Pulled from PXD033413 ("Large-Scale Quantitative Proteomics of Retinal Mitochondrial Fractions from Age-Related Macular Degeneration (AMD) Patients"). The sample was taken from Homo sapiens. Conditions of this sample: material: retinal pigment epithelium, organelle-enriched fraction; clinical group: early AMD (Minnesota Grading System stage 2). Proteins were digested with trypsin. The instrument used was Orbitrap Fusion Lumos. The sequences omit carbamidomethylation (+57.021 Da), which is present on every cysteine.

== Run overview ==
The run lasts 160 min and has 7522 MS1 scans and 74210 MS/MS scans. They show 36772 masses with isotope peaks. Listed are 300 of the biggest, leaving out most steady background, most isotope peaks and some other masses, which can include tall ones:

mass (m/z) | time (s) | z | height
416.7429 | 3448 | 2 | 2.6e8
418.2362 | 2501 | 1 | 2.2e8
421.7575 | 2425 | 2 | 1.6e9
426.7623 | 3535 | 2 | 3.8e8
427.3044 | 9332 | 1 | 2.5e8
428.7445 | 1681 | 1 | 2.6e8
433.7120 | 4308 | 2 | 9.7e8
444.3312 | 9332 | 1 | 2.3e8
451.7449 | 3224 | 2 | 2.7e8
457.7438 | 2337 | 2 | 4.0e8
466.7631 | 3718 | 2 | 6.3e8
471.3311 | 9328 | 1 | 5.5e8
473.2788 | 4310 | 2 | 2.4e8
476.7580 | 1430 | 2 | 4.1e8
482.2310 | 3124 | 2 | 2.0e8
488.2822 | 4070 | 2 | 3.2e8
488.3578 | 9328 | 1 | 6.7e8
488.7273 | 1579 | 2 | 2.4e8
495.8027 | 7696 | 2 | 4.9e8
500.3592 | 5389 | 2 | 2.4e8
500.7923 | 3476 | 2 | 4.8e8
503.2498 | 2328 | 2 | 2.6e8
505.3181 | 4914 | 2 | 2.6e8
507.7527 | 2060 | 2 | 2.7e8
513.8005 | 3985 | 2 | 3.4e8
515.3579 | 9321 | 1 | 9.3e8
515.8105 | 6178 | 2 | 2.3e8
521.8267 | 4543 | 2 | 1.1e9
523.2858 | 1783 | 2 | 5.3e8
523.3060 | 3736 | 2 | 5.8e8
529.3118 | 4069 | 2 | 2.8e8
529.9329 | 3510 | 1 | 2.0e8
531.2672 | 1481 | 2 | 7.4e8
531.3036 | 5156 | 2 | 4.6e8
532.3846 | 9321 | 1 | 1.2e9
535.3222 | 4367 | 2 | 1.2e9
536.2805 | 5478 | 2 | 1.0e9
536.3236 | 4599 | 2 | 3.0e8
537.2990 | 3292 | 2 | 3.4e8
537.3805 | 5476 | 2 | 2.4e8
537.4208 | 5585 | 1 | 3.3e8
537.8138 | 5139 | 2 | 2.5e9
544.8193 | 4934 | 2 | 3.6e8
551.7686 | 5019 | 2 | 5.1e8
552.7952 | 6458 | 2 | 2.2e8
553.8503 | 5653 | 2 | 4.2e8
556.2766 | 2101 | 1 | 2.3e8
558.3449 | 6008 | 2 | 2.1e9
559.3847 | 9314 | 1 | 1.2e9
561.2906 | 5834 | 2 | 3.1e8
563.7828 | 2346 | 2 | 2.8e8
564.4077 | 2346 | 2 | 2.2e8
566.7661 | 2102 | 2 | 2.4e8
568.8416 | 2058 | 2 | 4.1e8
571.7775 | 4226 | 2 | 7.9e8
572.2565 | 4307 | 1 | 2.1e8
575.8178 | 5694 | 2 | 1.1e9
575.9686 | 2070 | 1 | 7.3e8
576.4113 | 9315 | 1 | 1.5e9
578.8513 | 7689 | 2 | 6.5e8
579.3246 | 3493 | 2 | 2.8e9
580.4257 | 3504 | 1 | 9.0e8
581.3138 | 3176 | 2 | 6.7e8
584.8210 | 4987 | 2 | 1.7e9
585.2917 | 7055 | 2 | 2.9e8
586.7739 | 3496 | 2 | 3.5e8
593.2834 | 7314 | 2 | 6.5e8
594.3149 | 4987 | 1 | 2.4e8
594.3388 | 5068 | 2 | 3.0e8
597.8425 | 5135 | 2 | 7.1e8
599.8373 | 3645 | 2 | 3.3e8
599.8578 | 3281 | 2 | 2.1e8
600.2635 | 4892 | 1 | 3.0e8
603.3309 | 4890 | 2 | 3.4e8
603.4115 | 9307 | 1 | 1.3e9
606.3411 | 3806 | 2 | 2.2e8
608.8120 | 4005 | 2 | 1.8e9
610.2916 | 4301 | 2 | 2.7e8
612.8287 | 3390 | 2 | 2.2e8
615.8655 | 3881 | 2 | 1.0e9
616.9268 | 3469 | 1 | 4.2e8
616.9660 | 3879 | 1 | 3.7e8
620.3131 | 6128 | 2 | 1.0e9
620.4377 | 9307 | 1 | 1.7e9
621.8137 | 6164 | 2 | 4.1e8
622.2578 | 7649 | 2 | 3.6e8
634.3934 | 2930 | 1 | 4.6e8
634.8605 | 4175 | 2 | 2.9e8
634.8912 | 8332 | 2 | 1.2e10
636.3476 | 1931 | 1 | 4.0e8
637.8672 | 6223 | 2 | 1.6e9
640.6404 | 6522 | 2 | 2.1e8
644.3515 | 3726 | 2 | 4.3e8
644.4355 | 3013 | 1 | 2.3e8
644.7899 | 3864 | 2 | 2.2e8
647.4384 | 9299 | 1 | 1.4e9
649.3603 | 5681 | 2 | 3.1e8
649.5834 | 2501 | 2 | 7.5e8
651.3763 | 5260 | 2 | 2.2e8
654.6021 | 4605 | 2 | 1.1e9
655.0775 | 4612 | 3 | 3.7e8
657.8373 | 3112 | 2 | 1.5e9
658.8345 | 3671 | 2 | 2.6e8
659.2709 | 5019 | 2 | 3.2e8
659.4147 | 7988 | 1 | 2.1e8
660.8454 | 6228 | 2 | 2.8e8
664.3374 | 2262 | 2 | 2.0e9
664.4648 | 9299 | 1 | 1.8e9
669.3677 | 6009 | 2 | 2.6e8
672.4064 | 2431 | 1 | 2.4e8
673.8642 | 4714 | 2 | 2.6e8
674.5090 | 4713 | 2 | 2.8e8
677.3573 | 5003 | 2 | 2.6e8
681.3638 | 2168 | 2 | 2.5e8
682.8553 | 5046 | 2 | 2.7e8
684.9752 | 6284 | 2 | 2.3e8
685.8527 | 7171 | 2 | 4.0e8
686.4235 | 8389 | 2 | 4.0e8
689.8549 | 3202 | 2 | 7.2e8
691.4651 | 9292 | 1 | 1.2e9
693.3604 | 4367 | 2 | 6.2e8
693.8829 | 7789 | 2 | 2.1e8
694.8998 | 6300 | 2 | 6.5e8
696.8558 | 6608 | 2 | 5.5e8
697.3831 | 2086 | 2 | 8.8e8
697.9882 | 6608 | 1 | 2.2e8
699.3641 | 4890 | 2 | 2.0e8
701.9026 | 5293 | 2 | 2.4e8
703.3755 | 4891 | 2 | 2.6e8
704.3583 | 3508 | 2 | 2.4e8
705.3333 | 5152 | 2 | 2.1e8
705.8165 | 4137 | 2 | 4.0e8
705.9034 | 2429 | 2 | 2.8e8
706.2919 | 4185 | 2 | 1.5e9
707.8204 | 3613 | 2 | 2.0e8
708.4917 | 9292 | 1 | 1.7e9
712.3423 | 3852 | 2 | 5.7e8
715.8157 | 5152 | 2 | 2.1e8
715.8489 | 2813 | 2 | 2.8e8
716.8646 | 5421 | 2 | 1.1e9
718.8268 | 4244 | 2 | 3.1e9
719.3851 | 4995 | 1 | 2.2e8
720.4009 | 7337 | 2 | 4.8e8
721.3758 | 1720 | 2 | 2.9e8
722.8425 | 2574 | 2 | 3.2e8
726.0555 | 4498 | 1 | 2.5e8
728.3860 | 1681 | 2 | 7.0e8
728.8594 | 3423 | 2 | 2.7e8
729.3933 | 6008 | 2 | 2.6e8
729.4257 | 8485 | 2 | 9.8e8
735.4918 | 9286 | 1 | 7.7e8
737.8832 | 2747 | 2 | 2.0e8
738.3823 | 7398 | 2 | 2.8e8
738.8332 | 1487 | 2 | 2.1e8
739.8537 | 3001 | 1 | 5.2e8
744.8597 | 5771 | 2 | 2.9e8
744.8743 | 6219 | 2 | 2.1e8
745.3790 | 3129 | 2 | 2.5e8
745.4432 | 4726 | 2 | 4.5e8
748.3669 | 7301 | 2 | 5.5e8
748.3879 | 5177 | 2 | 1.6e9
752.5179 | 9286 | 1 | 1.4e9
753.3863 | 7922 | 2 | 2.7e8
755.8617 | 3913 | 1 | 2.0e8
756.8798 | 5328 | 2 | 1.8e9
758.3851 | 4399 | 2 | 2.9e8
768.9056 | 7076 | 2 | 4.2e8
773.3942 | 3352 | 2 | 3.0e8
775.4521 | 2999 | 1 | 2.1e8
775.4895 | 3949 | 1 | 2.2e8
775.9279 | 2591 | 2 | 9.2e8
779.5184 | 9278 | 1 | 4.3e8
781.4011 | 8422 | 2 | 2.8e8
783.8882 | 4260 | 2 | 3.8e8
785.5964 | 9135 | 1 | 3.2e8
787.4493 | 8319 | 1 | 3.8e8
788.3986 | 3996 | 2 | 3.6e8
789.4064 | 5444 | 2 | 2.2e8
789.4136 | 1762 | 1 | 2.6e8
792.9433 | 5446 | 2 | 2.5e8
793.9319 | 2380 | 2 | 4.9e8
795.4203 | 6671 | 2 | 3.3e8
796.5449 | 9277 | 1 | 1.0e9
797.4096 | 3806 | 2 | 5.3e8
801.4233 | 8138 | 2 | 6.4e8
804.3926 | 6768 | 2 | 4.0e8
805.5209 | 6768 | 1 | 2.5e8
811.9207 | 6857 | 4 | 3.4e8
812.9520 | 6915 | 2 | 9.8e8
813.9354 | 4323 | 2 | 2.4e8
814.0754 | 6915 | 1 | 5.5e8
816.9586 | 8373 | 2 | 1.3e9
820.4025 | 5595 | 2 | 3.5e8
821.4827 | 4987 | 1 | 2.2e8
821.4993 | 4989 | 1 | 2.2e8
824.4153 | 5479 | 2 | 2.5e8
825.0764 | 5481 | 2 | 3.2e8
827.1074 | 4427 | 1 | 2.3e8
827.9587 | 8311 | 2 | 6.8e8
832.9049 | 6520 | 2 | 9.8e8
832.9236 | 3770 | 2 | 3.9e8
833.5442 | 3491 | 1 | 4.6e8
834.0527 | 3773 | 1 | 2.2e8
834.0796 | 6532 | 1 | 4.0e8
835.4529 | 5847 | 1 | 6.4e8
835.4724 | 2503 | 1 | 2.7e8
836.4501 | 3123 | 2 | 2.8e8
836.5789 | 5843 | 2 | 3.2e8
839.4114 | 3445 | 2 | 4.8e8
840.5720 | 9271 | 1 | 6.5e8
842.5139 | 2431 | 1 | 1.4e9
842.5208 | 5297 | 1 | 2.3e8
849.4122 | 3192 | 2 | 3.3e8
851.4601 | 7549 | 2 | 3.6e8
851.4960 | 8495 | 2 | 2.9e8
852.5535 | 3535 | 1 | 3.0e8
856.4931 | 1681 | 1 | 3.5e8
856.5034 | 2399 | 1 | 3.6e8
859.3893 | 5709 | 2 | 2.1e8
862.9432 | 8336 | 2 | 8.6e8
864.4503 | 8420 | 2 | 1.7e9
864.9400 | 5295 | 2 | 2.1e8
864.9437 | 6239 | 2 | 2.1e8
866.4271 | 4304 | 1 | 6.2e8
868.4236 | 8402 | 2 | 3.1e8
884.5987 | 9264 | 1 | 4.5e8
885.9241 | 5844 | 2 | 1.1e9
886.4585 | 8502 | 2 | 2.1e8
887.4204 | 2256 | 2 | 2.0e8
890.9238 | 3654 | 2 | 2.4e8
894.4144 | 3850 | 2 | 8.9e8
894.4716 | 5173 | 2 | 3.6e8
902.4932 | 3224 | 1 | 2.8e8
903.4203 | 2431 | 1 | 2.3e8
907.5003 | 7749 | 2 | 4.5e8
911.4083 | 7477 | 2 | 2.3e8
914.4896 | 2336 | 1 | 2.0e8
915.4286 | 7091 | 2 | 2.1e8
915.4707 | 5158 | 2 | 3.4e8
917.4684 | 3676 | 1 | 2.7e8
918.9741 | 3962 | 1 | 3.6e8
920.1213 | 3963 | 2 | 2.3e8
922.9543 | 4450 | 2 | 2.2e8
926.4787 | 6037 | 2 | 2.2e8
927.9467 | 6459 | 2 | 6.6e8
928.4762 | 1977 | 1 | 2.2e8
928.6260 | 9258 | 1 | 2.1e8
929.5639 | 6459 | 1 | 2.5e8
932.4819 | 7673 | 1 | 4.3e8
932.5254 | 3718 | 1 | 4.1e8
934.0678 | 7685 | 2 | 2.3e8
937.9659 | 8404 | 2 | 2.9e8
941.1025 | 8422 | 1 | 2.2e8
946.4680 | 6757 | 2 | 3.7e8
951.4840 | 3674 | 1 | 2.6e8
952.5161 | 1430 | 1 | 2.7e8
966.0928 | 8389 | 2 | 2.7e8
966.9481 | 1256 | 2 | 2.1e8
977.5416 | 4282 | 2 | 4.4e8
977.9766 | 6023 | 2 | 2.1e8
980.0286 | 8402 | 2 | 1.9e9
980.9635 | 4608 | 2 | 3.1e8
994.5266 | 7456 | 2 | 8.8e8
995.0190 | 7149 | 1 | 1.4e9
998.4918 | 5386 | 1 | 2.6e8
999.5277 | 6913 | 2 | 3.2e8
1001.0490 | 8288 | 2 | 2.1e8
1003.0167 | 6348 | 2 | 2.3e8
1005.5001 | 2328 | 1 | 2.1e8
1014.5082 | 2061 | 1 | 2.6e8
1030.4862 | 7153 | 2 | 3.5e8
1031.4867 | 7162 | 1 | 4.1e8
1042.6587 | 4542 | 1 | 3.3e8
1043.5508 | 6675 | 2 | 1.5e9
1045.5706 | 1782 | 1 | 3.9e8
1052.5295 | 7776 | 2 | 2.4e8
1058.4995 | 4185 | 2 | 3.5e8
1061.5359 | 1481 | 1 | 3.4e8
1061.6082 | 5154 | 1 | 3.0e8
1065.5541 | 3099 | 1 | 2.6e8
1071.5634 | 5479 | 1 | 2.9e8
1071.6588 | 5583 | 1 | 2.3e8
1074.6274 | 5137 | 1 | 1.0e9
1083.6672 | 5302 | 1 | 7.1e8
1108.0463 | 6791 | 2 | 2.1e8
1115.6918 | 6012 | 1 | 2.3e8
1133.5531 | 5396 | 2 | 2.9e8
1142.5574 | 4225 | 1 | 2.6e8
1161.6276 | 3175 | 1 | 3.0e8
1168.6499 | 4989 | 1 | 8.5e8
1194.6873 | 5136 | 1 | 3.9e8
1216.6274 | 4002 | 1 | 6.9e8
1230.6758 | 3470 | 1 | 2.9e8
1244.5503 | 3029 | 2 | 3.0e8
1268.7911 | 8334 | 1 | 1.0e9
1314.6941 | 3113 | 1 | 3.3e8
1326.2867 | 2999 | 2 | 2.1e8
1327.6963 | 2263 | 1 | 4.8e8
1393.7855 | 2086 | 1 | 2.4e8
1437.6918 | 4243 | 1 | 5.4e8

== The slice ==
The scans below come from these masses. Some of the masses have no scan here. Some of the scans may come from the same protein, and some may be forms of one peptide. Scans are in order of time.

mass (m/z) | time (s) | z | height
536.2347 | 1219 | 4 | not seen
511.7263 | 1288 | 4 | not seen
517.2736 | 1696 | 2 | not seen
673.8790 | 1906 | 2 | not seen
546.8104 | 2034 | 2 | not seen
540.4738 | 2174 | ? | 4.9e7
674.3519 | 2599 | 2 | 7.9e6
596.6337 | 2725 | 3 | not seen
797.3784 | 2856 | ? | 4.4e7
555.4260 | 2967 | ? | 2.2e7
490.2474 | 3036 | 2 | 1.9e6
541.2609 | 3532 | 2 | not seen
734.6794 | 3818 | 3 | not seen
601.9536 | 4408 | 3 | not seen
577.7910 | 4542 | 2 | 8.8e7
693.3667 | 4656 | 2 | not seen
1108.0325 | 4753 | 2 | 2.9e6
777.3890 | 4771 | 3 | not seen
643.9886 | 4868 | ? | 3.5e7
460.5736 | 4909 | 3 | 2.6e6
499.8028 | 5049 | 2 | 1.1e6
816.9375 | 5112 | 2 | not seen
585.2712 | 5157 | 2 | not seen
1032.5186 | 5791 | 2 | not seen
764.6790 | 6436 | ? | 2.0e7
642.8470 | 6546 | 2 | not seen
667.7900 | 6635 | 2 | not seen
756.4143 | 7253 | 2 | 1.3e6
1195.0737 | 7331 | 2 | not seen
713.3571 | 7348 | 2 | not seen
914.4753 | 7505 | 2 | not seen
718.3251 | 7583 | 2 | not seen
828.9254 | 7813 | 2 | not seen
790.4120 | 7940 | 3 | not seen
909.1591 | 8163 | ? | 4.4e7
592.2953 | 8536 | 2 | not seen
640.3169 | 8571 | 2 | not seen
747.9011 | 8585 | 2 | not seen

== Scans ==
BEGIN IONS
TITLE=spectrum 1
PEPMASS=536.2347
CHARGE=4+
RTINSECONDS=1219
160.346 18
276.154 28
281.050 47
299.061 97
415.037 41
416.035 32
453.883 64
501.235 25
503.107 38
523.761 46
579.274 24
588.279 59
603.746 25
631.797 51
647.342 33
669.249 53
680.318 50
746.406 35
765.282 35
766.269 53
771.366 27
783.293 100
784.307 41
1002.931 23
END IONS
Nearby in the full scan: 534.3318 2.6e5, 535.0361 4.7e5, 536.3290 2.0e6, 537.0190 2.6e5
Peak labels: 276.154: y2, 453.883: y13 3+, 523.761: y10 2+, 579.274: y11-H2O 2+, 588.279: y11 2+, 631.797: y12 2+, 647.342: y5, 669.249: b6, 680.318: y13 2+, 746.406: y6, 765.282: b7-H2O, 766.269: b7-NH3, 783.293: b7
Peptide matches:
1. EAHSDENPSEGDGAVNKEEK [0.90]

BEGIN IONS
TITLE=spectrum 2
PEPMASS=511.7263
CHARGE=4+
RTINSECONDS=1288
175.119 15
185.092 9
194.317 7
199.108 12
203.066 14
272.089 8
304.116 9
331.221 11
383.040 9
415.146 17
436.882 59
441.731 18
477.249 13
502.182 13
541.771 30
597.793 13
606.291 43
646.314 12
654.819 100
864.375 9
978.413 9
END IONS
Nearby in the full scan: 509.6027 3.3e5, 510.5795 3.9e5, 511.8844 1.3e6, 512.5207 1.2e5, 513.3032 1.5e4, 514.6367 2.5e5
Peak labels: 175.119: y1, 203.066: SD internal, 304.116: TSD internal, 331.221: y2, 415.146: b4-H2O, 436.882: y11 3+, 441.731: y7 2+, 477.249: y8 2+, 502.182: b5-H2O, 541.771: y9 2+, 606.291: y10 2+, 654.819: y11 2+
Peptide matches:
1. ETSDSSEPEEAPHTTDRR [0.90]

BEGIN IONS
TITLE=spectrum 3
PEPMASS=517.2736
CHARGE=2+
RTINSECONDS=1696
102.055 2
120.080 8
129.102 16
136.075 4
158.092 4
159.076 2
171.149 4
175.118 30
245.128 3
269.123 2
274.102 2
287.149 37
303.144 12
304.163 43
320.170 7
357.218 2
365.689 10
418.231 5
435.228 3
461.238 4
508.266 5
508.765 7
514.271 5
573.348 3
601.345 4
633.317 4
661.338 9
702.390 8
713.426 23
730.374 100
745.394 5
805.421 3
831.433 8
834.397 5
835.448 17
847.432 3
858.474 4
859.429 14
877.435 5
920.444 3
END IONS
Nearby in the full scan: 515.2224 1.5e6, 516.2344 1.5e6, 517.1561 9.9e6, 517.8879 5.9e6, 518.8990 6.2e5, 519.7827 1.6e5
Peak labels: 102.055: immonium E, 120.080: immonium F, 158.092: y1-NH3, 175.118: y1, 287.149: b2-NH3, 304.163: y2, 365.689: y6 2+, 435.228: y7-NH3 2+, 508.266: prec-H2O 2+, 508.765: prec-NH3 2+, 573.348: a5, 601.345: b5, 633.317: y5, 831.433: a7, 859.429: b7
Peptide matches:
1. FRPSLEER [0.99]

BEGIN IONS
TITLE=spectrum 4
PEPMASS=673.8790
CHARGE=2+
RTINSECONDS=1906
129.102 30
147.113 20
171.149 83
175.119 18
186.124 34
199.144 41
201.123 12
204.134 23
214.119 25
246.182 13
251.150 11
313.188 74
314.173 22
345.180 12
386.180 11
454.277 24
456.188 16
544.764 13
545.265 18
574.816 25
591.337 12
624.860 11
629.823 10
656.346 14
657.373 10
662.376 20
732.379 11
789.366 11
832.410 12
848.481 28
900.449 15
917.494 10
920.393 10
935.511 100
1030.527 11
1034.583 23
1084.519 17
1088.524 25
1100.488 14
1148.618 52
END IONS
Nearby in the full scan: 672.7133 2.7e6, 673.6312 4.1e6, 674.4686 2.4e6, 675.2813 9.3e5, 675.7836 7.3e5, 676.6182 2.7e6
Peak labels: 129.102: y1-H2O, 147.113: y1, 171.149: a2, 186.124: y2-H2O, 199.144: b2, 204.134: y2, 214.119: VN internal, 251.150: HI internal, 313.188: b3, 345.180: SSVA internal, 454.277: y4, 574.816: y11 2+, 591.337: y5, 662.376: y6, 848.481: y8, 917.494: y9-H2O, 935.511: y9, 1034.583: y10, 1148.618: y11
Peptide matches:
1. VVNVSSVAHHIGK [0.99]

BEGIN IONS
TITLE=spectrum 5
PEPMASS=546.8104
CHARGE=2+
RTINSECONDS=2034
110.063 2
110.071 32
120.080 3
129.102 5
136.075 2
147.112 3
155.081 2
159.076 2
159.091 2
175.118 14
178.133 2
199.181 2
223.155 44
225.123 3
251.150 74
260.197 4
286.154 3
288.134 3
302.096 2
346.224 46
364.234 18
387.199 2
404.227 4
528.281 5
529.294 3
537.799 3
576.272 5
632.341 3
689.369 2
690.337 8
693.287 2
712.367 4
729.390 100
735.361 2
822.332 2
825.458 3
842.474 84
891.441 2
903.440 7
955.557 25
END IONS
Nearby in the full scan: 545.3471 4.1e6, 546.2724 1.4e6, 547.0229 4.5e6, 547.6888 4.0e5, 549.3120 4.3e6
Peak labels: 110.071: immonium H, 175.118: y1, 223.155: a2, 251.150: b2, 286.154: y2-NH3, 346.224: b3-H2O, 364.234: b3, 387.199: y3-NH3, 404.227: y3, 632.341: y5, 712.367: y6-NH3, 729.390: y6, 842.474: y7, 955.557: y8
Peptide matches:
1. HLLPVETQR [0.99]

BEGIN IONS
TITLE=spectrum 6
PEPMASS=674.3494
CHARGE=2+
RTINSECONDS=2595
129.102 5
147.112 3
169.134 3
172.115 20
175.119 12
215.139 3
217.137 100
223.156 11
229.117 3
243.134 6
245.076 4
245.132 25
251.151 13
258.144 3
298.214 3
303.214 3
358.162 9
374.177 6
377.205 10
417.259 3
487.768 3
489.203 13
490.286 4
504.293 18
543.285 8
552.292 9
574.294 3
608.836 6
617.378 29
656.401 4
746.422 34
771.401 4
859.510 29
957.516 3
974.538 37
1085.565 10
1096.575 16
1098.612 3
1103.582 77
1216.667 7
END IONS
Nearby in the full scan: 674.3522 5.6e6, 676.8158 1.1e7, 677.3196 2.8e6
Peak labels: 175.119: y1, 215.139: IE-CO internal, 217.137: a2, 243.134: IE internal, 245.132: b2, 303.214: y2, 358.162: IED internal, 374.177: b3, 417.259: y3, 487.768: y8 2+, 489.203: b4, 504.293: y4, 543.285: y9-H2O 2+, 552.292: y9 2+, 608.836: y10 2+, 617.378: y5, 746.422: y6, 859.510: y7, 957.516: y8-NH3, 974.538: y8, 1085.565: y9-H2O, 1103.582: y9, 1216.667: y10
Peptide matches:
1. MIEDLELSNKR [0.99]

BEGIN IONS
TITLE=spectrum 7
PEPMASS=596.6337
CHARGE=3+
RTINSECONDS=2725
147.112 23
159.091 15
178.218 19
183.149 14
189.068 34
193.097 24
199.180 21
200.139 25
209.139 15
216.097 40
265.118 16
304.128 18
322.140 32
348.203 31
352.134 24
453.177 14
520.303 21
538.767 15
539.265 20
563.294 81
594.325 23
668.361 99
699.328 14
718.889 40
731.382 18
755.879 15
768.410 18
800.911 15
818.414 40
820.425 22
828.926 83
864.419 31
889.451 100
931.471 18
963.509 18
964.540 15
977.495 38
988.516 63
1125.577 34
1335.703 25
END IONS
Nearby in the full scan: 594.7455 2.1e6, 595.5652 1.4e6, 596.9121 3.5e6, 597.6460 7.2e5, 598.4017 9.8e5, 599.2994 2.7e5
Peak labels: 147.112: y1, 189.068: b2, 265.118: YT internal, 304.128: GYT-H2O internal, 322.140: GYT internal, 348.203: PLH internal, 352.134: b3, 453.177: b4, 563.294: y10 2+, 594.325: y5, 668.361: y12 2+, 718.889: y13 2+, 731.382: y6, 818.414: y7, 820.425: y15-NH3 2+, 828.926: y15 2+, 889.451: y8, 988.516: y9, 1125.577: y10, 1335.703: y12
Peptide matches:
1. MGYTPLHVASHYGNIK [0.99]

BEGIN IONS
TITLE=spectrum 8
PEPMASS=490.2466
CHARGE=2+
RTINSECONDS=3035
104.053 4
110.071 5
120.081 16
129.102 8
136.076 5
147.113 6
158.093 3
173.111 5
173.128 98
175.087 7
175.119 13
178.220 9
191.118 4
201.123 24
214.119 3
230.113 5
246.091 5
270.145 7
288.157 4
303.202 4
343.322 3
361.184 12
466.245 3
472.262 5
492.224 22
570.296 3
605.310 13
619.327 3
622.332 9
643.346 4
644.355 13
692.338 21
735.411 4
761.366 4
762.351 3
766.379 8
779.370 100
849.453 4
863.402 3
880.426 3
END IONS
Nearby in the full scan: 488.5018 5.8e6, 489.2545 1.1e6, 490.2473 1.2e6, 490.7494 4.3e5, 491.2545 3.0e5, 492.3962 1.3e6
Peak labels: 104.053: immonium M, 158.093: y1-NH3, 173.128: a2, 175.119: y1, 201.123: b2, 270.145: b3-H2O, 288.157: b3, 361.184: y3, 492.224: y4, 605.310: y5, 692.338: y6, 761.366: y7-H2O, 762.351: y7-NH3, 779.370: y7
Peptide matches:
1. SLSSLMGER [0.99]

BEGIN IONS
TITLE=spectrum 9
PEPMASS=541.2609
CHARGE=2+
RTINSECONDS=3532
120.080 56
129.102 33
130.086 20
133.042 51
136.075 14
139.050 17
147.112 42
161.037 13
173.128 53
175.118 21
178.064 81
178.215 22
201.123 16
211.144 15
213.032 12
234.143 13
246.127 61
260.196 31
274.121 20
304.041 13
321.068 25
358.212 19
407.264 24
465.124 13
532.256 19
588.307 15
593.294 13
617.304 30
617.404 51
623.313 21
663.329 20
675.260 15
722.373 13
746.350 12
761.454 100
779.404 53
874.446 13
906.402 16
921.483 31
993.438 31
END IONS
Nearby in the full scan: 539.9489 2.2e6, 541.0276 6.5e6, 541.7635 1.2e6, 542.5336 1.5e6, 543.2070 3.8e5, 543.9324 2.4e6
Peak labels: 120.080: immonium F, 129.102: y1-H2O, 130.086: y1-NH3, 133.042: a1, 147.112: y1, 211.144: PL internal, 260.196: y2, 321.068: b2, 358.212: PLF internal, 407.264: y3, 465.124: b4, 532.256: prec-H2O 2+, 617.404: y5, 675.260: b6, 761.454: y7, 921.483: y8
Peptide matches:
1. CCGSPLFLK [0.99]

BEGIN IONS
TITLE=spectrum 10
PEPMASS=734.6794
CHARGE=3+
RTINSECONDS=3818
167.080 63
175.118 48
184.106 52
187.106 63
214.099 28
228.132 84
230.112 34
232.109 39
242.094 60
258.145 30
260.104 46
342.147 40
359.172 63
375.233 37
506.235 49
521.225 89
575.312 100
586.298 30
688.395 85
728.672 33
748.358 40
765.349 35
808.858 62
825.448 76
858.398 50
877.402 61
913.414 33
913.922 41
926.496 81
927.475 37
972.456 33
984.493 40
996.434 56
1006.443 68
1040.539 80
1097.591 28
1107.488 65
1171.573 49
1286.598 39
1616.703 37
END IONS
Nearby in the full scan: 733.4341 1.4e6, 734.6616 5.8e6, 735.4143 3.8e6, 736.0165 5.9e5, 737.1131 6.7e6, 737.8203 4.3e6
Peak labels: 175.118: y1, 187.106: VS internal, 228.132: VQ internal, 232.109: a2, 242.094: b2-H2O, 260.104: b2, 342.147: b3-NH3, 359.172: b3, 375.233: y3, 575.312: y5, 586.298: b5, 688.395: y6, 728.672: prec-H2O 3+, 765.349: y13 2+, 808.858: y14 2+, 825.448: y7, 858.398: y15 2+, 913.414: y16-H2O 2+, 913.922: y16-NH3 2+, 926.496: y8, 1040.539: y9, 1171.573: y10, 1286.598: y11, 1616.703: y14
Peptide matches:
1. QMVQVSDQDMNTHLAEISR [0.99]

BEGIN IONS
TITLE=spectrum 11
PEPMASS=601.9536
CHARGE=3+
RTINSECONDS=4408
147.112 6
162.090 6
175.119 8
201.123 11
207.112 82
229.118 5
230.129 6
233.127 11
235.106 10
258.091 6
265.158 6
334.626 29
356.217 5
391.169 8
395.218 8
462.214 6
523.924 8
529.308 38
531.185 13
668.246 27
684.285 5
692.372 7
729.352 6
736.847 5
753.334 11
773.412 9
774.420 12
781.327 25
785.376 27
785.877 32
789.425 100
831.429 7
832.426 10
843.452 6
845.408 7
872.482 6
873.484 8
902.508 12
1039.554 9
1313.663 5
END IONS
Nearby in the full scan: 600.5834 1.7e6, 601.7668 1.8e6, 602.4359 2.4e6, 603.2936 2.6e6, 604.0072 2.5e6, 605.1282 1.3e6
Peak labels: 175.119: y1, 207.112: a2, 235.106: b2, 258.091: PC internal, 265.158: y5 2+, 395.218: y7 2+, 529.308: y5, 531.185: PCGSE internal, 668.246: PCGSEH internal, 692.372: y6, 736.847: y13 2+, 785.376: y14 2+, 785.877: y14 2+ 13C, 789.425: y7, 902.508: y8, 1039.554: y9
Peptide matches:
1. SFPCGSEHLPYPLGSR [0.99]

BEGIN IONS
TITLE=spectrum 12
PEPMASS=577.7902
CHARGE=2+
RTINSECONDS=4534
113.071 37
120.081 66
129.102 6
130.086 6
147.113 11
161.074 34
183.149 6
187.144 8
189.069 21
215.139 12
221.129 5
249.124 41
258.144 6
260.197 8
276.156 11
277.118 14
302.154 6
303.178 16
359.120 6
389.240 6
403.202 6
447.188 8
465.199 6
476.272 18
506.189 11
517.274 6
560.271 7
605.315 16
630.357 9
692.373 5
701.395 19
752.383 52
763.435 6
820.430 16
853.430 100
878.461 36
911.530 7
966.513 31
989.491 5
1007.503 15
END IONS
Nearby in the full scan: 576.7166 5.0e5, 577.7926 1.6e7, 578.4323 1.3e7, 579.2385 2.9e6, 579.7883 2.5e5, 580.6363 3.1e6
Peak labels: -
Peptide matches: not identified

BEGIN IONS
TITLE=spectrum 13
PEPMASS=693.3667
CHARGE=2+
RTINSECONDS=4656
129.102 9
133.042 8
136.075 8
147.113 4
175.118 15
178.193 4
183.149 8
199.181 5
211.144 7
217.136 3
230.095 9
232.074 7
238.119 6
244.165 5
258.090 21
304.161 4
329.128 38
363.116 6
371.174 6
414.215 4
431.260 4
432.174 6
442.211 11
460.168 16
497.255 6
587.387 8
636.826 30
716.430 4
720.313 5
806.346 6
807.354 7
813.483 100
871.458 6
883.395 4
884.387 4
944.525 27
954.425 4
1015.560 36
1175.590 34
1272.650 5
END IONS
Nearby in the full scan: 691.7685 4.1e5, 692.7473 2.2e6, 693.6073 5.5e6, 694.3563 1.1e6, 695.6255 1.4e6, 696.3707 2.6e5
Peak labels: 133.042: immonium C(cam), 175.118: y1, 183.149: a2, 211.144: b2, 230.095: PC-CO internal, 232.074: CA internal, 258.090: PC internal, 329.128: PCA internal, 363.116: CAM internal, 371.174: b3, 414.215: a4, 442.211: b4, 460.168: PCAM internal, 587.387: y5, 636.826: y11 2+, 716.430: y6, 813.483: y7, 944.525: y8, 1015.560: y9, 1175.590: y10, 1272.650: y11
Peptide matches:
1. IPCAMPETVVIR [0.99]

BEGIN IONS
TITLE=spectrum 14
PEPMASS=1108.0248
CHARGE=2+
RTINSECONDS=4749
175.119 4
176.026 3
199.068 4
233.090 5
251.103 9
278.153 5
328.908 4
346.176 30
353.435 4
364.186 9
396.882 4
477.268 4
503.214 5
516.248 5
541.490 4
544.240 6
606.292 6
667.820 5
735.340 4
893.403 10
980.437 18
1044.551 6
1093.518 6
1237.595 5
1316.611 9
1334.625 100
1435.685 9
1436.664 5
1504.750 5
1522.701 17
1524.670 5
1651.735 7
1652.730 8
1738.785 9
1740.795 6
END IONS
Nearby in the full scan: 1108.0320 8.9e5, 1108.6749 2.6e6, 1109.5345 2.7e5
Peak labels: 233.090: b2-H2O, 251.103: b2, 278.153: y2, 346.176: b3-H2O, 364.186: b3, 477.268: b4, 606.292: y5, 667.820: y13 2+, 735.340: y6, 893.403: y8, 980.437: y9, 1093.518: y10, 1316.611: y13-H2O, 1334.625: y13, 1435.685: y14, 1522.701: y15, 1651.735: y16, 1652.730: y16 13C, 1738.785: y17
Peptide matches:
1. YSILSESTPGSLSGTEQAEMK [0.99]

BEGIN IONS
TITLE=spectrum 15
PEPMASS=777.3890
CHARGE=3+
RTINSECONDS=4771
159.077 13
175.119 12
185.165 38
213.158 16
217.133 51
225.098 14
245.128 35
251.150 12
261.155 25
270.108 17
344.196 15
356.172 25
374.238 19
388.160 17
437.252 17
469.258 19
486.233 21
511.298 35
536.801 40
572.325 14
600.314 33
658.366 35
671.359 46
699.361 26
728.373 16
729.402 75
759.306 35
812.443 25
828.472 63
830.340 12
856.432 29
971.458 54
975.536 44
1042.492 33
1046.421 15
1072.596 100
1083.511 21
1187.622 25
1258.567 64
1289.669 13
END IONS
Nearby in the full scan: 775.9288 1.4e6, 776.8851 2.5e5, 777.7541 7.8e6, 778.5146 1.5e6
Peak labels: 185.165: a2, 213.158: b2, 217.133: PF-CO internal, 225.098: SH internal, 245.128: PF internal, 251.150: HI internal, 261.155: y2, 344.196: PFV internal, 356.172: AFH internal, 374.238: y3, 388.160: SHY internal, 437.252: b4, 469.258: AFHI internal, 486.233: b9 2+, 511.298: y4, 536.801: y9 2+, 600.314: b5, 658.366: y5, 699.361: PFVAFH internal, 728.373: b7, 729.402: y6, 828.472: y7, 856.432: b8, 971.458: b9, 975.536: y8, 1042.492: b10, 1072.596: y9, 1187.622: y10, 1258.567: b12
Peptide matches:
1. VISHYAGQDATDPFVAFHINK [0.99]

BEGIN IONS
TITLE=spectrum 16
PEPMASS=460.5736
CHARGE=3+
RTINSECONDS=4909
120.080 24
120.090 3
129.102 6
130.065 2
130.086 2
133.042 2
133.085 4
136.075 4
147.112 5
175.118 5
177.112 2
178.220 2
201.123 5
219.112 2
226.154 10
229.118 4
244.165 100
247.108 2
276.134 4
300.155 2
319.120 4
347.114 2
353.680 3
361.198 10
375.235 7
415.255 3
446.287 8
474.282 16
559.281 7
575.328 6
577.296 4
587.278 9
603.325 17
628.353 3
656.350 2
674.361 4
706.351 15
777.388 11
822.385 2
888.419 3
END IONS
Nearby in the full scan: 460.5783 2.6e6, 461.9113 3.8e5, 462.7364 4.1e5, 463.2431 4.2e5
Peak labels: 129.102: y1-H2O, 130.086: y1-NH3, 147.112: y1, 353.680: y6 2+, 603.325: b6, 656.350: b7-H2O, 674.361: b7, 706.351: y6, 777.388: y7
Peptide matches:
1. SMGLTLAESELTK [0.90]

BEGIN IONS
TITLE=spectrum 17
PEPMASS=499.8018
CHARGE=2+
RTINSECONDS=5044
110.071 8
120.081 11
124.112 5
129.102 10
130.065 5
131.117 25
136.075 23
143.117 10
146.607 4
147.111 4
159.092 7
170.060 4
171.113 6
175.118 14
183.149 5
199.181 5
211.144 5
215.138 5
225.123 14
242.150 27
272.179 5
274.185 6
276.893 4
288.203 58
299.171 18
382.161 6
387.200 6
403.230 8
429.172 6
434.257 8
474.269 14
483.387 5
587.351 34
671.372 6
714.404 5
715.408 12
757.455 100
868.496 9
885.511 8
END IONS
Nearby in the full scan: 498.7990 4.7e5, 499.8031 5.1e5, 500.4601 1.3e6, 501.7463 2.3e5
Peak labels: 143.117: GI-CO internal, 171.113: GI internal, 175.118: y1, 225.123: b2-NH3, 242.150: b2, 288.203: y2, 299.171: b3, 403.230: y3, 434.257: y8-H2O 2+, 474.269: y4, 587.351: y5, 757.455: y7, 868.496: y8-NH3, 885.511: y8
Peptide matches:
1. LQGILADLR [0.99]

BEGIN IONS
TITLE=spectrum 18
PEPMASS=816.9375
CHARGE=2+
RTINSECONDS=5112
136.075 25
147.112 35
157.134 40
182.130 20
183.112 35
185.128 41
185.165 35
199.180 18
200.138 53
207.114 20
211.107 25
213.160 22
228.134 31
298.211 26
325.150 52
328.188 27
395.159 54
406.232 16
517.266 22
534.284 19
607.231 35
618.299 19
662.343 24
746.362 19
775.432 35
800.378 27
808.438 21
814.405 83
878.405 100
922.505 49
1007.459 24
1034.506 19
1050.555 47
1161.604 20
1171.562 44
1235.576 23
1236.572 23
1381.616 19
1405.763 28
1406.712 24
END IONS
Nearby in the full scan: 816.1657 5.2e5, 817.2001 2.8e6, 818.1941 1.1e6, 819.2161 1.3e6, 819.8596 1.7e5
Peak labels: 147.112: y1, 200.138: a2, 211.107: b2-NH3, 228.134: b2, 325.150: b3-NH3, 406.232: y4, 517.266: y5-NH3, 534.284: y5, 662.343: y6, 775.432: y7, 808.438: prec-NH3 2+, 922.505: y8, 1050.555: y9, 1161.604: y10-NH3, 1405.763: y12
Peptide matches:
1. QVNLQQFIQQTGTK [0.99]

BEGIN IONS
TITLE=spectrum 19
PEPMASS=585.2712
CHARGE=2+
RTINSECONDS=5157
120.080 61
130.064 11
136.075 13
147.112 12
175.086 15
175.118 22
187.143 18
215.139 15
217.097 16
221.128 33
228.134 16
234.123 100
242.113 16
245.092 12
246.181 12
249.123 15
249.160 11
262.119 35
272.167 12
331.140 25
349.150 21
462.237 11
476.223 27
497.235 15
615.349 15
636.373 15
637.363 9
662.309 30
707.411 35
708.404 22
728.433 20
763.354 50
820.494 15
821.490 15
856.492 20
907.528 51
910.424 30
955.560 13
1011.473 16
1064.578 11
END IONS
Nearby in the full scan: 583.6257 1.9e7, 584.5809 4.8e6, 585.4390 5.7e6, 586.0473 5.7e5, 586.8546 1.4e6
Peak labels: 120.080: immonium F, 175.118: y1, 242.113: b3-H2O, 476.223: y3, 497.235: y7-H2O 2+, 662.309: y4, 763.354: y5, 910.424: y6, 1011.473: y7
Peptide matches:
1. ASTFTWWDR [0.99]

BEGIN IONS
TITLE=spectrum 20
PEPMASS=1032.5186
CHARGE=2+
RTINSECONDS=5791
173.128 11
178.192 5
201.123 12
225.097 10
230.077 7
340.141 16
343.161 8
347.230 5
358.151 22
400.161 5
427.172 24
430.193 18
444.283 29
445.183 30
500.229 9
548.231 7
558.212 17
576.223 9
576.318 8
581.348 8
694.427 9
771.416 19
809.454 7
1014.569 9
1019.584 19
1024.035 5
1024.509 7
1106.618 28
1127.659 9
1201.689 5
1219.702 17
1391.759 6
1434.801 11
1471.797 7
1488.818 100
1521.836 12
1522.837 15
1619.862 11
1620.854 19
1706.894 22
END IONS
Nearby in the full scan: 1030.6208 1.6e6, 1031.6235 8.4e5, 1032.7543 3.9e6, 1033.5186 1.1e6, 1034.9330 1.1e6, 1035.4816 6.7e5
Peak labels: 225.097: HS internal, 340.141: b3-H2O, 358.151: b3, 427.172: b4-H2O, 445.183: b4, 548.231: a5, 558.212: b5-H2O, 576.223: b5, 1014.569: y9, 1127.659: y10, 1391.759: y12, 1471.797: y13-NH3, 1488.818: y13, 1619.862: y14, 1620.854: y14 13C, 1706.894: y15
Peptide matches:
1. GYHSMPTYLNSLNNAILR [0.90]
Probable second peptide in the scan: TVNDLSSQLSPLDLHPSLK, charge 2, m/z 1032.55; its peaks: 201.123: b2, 347.230: y3, 430.193: b4, 444.283: y4, 694.427: y6, 809.454: y7, 1019.584: y9, 1106.618: y10, 1219.702: y11, 1434.801: y13, 1521.836: y14

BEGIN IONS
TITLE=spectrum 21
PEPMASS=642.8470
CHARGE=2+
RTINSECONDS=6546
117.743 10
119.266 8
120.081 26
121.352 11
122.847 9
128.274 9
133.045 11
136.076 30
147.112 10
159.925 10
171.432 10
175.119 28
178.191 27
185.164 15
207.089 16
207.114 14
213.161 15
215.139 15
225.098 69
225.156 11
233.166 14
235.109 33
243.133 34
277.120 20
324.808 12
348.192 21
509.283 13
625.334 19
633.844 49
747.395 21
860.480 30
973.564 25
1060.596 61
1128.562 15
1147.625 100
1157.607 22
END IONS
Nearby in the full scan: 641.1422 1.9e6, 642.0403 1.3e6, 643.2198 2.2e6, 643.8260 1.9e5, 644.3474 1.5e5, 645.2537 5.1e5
Peak labels: 175.119: y1, 207.089: b2-H2O, 225.098: b2, 633.844: prec-H2O 2+, 747.395: y5, 860.480: y6, 973.564: y7, 1060.596: y8, 1147.625: y9
Peptide matches:
1. HSSLLCLLWR [0.99]

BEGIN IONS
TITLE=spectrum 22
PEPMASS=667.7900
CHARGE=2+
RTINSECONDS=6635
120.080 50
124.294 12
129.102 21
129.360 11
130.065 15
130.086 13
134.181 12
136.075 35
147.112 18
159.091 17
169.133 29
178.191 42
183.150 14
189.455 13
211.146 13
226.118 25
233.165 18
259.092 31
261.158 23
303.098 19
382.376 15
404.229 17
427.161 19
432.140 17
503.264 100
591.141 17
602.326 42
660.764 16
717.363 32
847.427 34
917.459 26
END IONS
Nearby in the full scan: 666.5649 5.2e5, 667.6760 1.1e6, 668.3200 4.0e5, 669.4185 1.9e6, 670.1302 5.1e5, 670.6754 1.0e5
Peak labels: 129.102: y1-H2O, 130.086: y1-NH3, 147.112: y1, 159.091: immonium W, 303.098: b2, 432.140: b3, 503.264: y4, 602.326: y5, 717.363: y6
Peptide matches:
1. (ac)-MEEWDVPQMK [0.99]

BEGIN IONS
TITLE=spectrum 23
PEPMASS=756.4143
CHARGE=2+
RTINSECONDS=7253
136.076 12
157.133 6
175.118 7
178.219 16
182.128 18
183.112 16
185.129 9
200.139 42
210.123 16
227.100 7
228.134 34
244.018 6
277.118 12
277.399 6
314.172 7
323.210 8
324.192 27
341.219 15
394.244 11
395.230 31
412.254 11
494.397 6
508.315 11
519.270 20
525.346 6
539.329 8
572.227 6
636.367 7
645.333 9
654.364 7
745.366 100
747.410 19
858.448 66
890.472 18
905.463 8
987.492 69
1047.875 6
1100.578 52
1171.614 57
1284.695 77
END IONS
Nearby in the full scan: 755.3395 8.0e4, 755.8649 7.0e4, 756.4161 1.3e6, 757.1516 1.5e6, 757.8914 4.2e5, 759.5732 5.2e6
Peak labels: 157.133: LA-CO internal, 175.118: y1, 185.129: LA internal, 200.139: a2, 210.123: b2-H2O, 227.100: PE internal, 228.134: b2, 314.172: ALE internal, 323.210: b3-H2O, 324.192: b3-NH3, 341.219: b3, 394.244: b4-H2O, 395.230: b4-NH3, 412.254: b4, 508.315: b5-NH3, 519.270: y4, 636.367: b6-H2O, 745.366: y6, 747.410: prec-H2O 2+, 858.448: y7, 987.492: y8, 1100.578: y9, 1171.614: y10, 1284.695: y11
Peptide matches:
1. QVLALELPEALCR [0.99]

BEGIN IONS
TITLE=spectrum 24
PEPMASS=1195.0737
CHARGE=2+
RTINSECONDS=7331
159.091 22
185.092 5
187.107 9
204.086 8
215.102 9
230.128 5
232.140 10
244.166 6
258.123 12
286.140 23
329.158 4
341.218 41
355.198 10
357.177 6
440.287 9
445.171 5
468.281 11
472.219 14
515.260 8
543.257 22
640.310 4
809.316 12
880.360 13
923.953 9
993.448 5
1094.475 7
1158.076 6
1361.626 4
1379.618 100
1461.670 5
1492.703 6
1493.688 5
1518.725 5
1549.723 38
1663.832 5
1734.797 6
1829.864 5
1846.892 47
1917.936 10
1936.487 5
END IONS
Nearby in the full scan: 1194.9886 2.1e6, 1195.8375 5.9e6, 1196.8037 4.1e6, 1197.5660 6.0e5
Peak labels: 159.091: immonium W, 185.092: PS internal, 187.107: a2, 215.102: b2, 230.128: AW-CO internal, 232.140: y2, 258.123: AW internal, 286.140: b3, 329.158: y3-H2O, 355.198: PSIG internal, 468.281: PSIGL internal, 472.219: b4, 515.260: a5, 543.257: b5, 640.310: b6, 809.316: y7, 880.360: y8, 923.953: y18 2+, 993.448: y9, 1094.475: y10, 1361.626: y13-H2O, 1379.618: y13, 1492.703: y14, 1549.723: y15, 1829.864: y18-NH3, 1846.892: y18, 1917.936: y19
Peptide matches:
1. DVAWAPSIGLPTSTIASCSQDGR [0.99]

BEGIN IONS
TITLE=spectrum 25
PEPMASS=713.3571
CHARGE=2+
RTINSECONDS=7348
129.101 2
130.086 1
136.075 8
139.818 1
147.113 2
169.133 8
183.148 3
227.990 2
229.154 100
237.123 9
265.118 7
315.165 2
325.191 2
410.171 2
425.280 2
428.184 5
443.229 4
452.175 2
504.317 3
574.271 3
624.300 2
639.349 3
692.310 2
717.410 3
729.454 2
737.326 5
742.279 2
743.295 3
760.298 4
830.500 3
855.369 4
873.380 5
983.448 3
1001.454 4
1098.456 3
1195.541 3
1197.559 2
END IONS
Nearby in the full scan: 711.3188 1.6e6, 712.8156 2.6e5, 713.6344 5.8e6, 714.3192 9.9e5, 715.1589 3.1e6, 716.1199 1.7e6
Peak labels: 136.075: immonium Y, 229.154: y2, 237.123: a2, 265.118: b2, 315.165: SGGL internal, 410.171: b3-H2O, 425.280: y4, 428.184: b3, 742.279: b7-H2O, 760.298: b7, 855.369: b8-H2O, 873.380: b8, 1001.454: b9, 1197.559: b11
Peptide matches:
1. TYYMSGGLQPVPI [0.99]

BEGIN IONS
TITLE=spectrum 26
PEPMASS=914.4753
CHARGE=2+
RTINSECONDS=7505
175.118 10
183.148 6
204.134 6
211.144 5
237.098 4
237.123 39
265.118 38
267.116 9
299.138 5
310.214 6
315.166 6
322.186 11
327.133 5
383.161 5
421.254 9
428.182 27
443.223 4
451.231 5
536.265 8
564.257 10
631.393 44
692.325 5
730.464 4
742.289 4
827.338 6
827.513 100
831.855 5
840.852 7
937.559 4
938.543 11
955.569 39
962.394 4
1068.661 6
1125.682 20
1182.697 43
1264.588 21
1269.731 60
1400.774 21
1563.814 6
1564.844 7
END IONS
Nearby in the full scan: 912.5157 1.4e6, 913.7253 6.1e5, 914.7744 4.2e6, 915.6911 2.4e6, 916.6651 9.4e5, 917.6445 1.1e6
Against scan 25, the neutral mass is about 402.24 Da heavier. Recurring here: scan 25's b2 and b3. Shifted by that mass: scan 25's y2 to 631.393 (y5 here), y4 to 827.513 (y7 here).
Peak labels: 175.118: y1, 183.148: PI-CO internal, 211.144: PI internal, 237.123: a2, 265.118: b2, 299.138: YY-CO internal, 310.214: VPI internal, 315.166: SGGL internal, 322.186: y2, 327.133: YY internal, 421.254: y3, 428.182: b3, 631.393: y5, 730.464: y6, 742.289: b7-H2O, 827.513: y7, 938.543: y8-NH3, 955.569: y8, 1068.661: y9, 1125.682: y10, 1182.697: y11, 1269.731: y12, 1400.774: y13, 1563.814: y14
Peptide matches:
1. TYYMSGGLQPVPIVFR [0.99]

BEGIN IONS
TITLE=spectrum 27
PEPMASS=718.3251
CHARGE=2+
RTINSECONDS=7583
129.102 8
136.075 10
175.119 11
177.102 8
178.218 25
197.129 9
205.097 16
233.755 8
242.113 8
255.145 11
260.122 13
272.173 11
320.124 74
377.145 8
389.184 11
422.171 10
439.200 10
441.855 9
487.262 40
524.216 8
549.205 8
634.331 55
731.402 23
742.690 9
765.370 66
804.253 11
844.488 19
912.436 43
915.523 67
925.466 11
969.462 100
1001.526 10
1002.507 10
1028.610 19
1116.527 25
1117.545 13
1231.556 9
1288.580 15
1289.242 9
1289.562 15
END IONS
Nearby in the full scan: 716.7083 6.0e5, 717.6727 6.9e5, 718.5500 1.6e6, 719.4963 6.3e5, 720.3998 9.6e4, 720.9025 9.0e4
Peak labels: 175.119: y1, 177.102: a2, 205.097: b2, 255.145: y2-NH3, 272.173: y2, 320.124: b3, 377.145: GDFG internal, 487.262: y5, 524.216: b5, 634.331: y6, 765.370: y7, 912.436: y8, 969.462: y9, 1116.527: y10, 1231.556: y11, 1288.580: y12
Peptide matches:
1. FGDFGFMFGGTPR [0.99]

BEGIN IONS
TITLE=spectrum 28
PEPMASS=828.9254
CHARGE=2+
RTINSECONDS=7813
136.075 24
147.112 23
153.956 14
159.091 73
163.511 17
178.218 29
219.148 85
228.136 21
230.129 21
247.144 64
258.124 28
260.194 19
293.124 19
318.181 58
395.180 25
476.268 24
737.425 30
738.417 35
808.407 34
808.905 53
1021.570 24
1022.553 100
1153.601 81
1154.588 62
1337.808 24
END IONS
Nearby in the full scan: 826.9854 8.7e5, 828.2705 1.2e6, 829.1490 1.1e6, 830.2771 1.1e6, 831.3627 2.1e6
Peak labels: 136.075: immonium Y, 147.112: y1, 159.091: immonium W, 219.148: a2, 230.129: AW-CO internal, 247.144: b2, 258.124: AW internal, 260.194: y2, 318.181: b3, 737.425: y6, 1022.553: y9, 1153.601: y10
Peptide matches:
1. FVAWMN(deam)GLSVYQIK [0.99]

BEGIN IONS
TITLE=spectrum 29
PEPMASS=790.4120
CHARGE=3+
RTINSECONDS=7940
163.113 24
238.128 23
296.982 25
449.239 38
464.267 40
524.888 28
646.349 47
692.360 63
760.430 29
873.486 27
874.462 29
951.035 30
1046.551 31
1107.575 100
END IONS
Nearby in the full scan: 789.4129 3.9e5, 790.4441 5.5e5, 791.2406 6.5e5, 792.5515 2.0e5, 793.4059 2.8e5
Peak labels: 464.267: b4, 646.349: y5, 692.360: b6, 873.486: y7, 874.462: b8-H2O, 1107.575: y9
Peptide matches:
1. NHVLPMISEAGLSFNLIQTER [0.90]

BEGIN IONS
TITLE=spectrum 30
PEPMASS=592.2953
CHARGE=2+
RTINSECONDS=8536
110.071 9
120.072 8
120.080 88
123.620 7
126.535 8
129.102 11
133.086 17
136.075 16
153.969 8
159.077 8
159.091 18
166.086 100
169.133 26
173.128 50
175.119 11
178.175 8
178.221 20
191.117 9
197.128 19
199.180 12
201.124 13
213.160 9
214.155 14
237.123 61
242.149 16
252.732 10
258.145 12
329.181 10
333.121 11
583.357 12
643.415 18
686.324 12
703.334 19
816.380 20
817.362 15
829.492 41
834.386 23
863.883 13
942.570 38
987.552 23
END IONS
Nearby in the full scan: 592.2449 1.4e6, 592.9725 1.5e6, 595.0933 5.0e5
Peak labels: 120.080: immonium F, 166.086: y1, 173.128: a2, 201.124: b2, 237.123: y2, 258.145: b3, 333.121: SNM internal, 686.324: b7-NH3, 703.334: b7, 816.380: b8-H2O, 817.362: b8-NH3, 834.386: b8
Peptide matches:
1. TVGMLSNMIAF [0.99]

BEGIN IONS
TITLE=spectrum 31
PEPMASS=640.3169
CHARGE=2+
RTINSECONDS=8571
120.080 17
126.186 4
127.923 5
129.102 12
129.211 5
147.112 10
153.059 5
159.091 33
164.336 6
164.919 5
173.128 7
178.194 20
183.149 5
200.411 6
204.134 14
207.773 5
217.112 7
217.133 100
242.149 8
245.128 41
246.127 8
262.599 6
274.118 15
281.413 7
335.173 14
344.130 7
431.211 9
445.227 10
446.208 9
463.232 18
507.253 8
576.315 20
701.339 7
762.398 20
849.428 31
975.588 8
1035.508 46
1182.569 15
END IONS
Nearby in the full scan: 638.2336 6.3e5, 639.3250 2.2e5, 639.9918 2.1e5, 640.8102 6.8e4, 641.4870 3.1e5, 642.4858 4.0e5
Peak labels: 120.080: immonium F, 129.102: y1-H2O, 147.112: y1, 159.091: immonium W, 204.134: y2, 217.133: a2, 242.149: LQ internal, 245.128: b2, 274.118: WS internal, 335.173: y3, 431.211: b3, 446.208: y4-NH3, 463.232: y4, 576.315: y5, 762.398: y6, 849.428: y7, 1035.508: y8, 1182.569: y9
Peptide matches:
1. PFWSWLQMGK [0.99]

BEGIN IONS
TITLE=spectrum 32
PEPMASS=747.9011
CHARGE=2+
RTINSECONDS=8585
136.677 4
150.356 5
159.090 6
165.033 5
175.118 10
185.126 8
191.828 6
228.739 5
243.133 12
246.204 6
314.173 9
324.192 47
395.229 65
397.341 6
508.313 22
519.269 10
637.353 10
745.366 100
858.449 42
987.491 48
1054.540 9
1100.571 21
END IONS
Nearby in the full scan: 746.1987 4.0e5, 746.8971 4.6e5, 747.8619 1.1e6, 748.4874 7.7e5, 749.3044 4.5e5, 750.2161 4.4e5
Relative to scan 23, this peptide measures about 17.03 Da lighter. The peaks in common include scan 23's y1, y4, y6, y7, y8 and y9. Shifted by that mass: scan 23's b3 to 324.192, b4 to 395.229.
Peak labels: 175.118: y1, 185.126: LA internal, 243.133: LE internal, 314.173: ALE internal, 324.192: b3, 395.229: b4, 508.313: b5, 519.269: y4, 637.353: b6, 745.366: y6, 858.449: y7, 987.491: y8, 1100.571: y9
Peptide matches:
1. (pyro)-QVLALELPEALCR [0.99]

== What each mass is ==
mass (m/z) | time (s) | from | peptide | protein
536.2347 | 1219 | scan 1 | EAHSDENPSEGDGAVNKEEK | ARHGEF12
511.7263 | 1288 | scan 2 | ETSDSSEPEEAPHTTDRR | MYRIP
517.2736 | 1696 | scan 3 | FRPSLEER | CTNNA1 (or a close relative)
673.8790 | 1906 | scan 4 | VVNVSSVAHHIGK | RDH12
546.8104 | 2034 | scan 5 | HLLPVETQR | DYNC1H1
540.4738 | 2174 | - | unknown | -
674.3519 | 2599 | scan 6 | MIEDLELSNKR | ABCA2
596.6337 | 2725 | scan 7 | MGYTPLHVASHYGNIK | ANK1
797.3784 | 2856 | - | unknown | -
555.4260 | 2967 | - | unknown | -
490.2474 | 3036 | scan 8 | SLSSLMGER | SLC2A13
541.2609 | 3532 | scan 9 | CCGSPLFLK | ABCA2
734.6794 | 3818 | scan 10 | QMVQVSDQDMNTHLAEISR | PLXNB2
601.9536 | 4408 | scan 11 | SFPCGSEHLPYPLGSR | PLXNB2
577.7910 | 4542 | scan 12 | unknown | -
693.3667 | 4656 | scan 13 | IPCAMPETVVIR | ANK1
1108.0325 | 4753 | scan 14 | YSILSESTPGSLSGTEQAEMK | ANK1
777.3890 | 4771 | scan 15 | VISHYAGQDATDPFVAFHINK | FADS1
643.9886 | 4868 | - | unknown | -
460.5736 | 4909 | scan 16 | SMGLTLAESELTK | ARHGEF12
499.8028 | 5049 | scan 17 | LQGILADLR | STRN4
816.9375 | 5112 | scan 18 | QVNLQQFIQQTGTK | RASSF8
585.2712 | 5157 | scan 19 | ASTFTWWDR | MSMO1
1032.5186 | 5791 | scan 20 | GYHSMPTYLNSLNNAILR | ABCA2
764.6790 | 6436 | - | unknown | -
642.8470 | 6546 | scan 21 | HSSLLCLLWR | RDH12
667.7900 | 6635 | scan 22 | (ac)-MEEWDVPQMK | GNG13
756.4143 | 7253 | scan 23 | QVLALELPEALCR | PDF
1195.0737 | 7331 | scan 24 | DVAWAPSIGLPTSTIASCSQDGR | SEC13
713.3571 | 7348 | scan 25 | TYYMSGGLQPVPI | PDHB
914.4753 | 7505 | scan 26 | TYYMSGGLQPVPIVFR | PDHB
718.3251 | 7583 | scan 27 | FGDFGFMFGGTPR | DNAJB11
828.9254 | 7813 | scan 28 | FVAWMN(deam)GLSVYQIK | DYNC1H1
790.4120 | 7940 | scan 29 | NHVLPMISEAGLSFNLIQTER | SPHK2
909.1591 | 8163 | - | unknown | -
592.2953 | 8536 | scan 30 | TVGMLSNMIAF | ATP6V1A
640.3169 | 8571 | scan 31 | PFWSWLQMGK | ALG5
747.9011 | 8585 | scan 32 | (pyro)-QVLALELPEALCR | PDF

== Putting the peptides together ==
- Scans 1 and 16: 2 peptides of Rho guanine nucleotide exchange factor 12 (ARHGEF12, Q9NZN5). These scans cover residues 488-500 and 1386-1405 of its 1544 residues.
- Scans 4 and 21: 2 peptides of Retinol dehydrogenase 12 (RDH12, Q96NR8). These scans cover residues 170-182 and 240-249 of its 316 residues.
- Scans 5 and 28: 2 peptides of Cytoplasmic dynein 1 heavy chain 1 (DYNC1H1, Q14204). These scans cover residues 1559-1567 and 2949-2962 of its 4646 residues.
- Scans 6, 9 and 20: 3 peptides of ATP-binding cassette sub-family A member 2 (ABCA2, Q9BZC7). These scans cover residues 1106-1116, 1201-1209 and 1735-1752 of its 2435 residues.
- Scans 7, 13 and 14: 3 peptides of Ankyrin-1 (ANK1, P16157). These scans cover residues 700-715, 862-873 and 1386-1406 of its 1881 residues.
- Scans 10 and 11: 2 peptides of Plexin-B2 (PLXNB2, O15031). These scans cover residues 361-376 and 1761-1779 of its 1838 residues.
- Scans 25 and 26: 2 peptides of Pyruvate dehydrogenase E1 component subunit beta, mitochondrial (PDHB, P11177). These scans cover residues 130-145 of its 359 residues.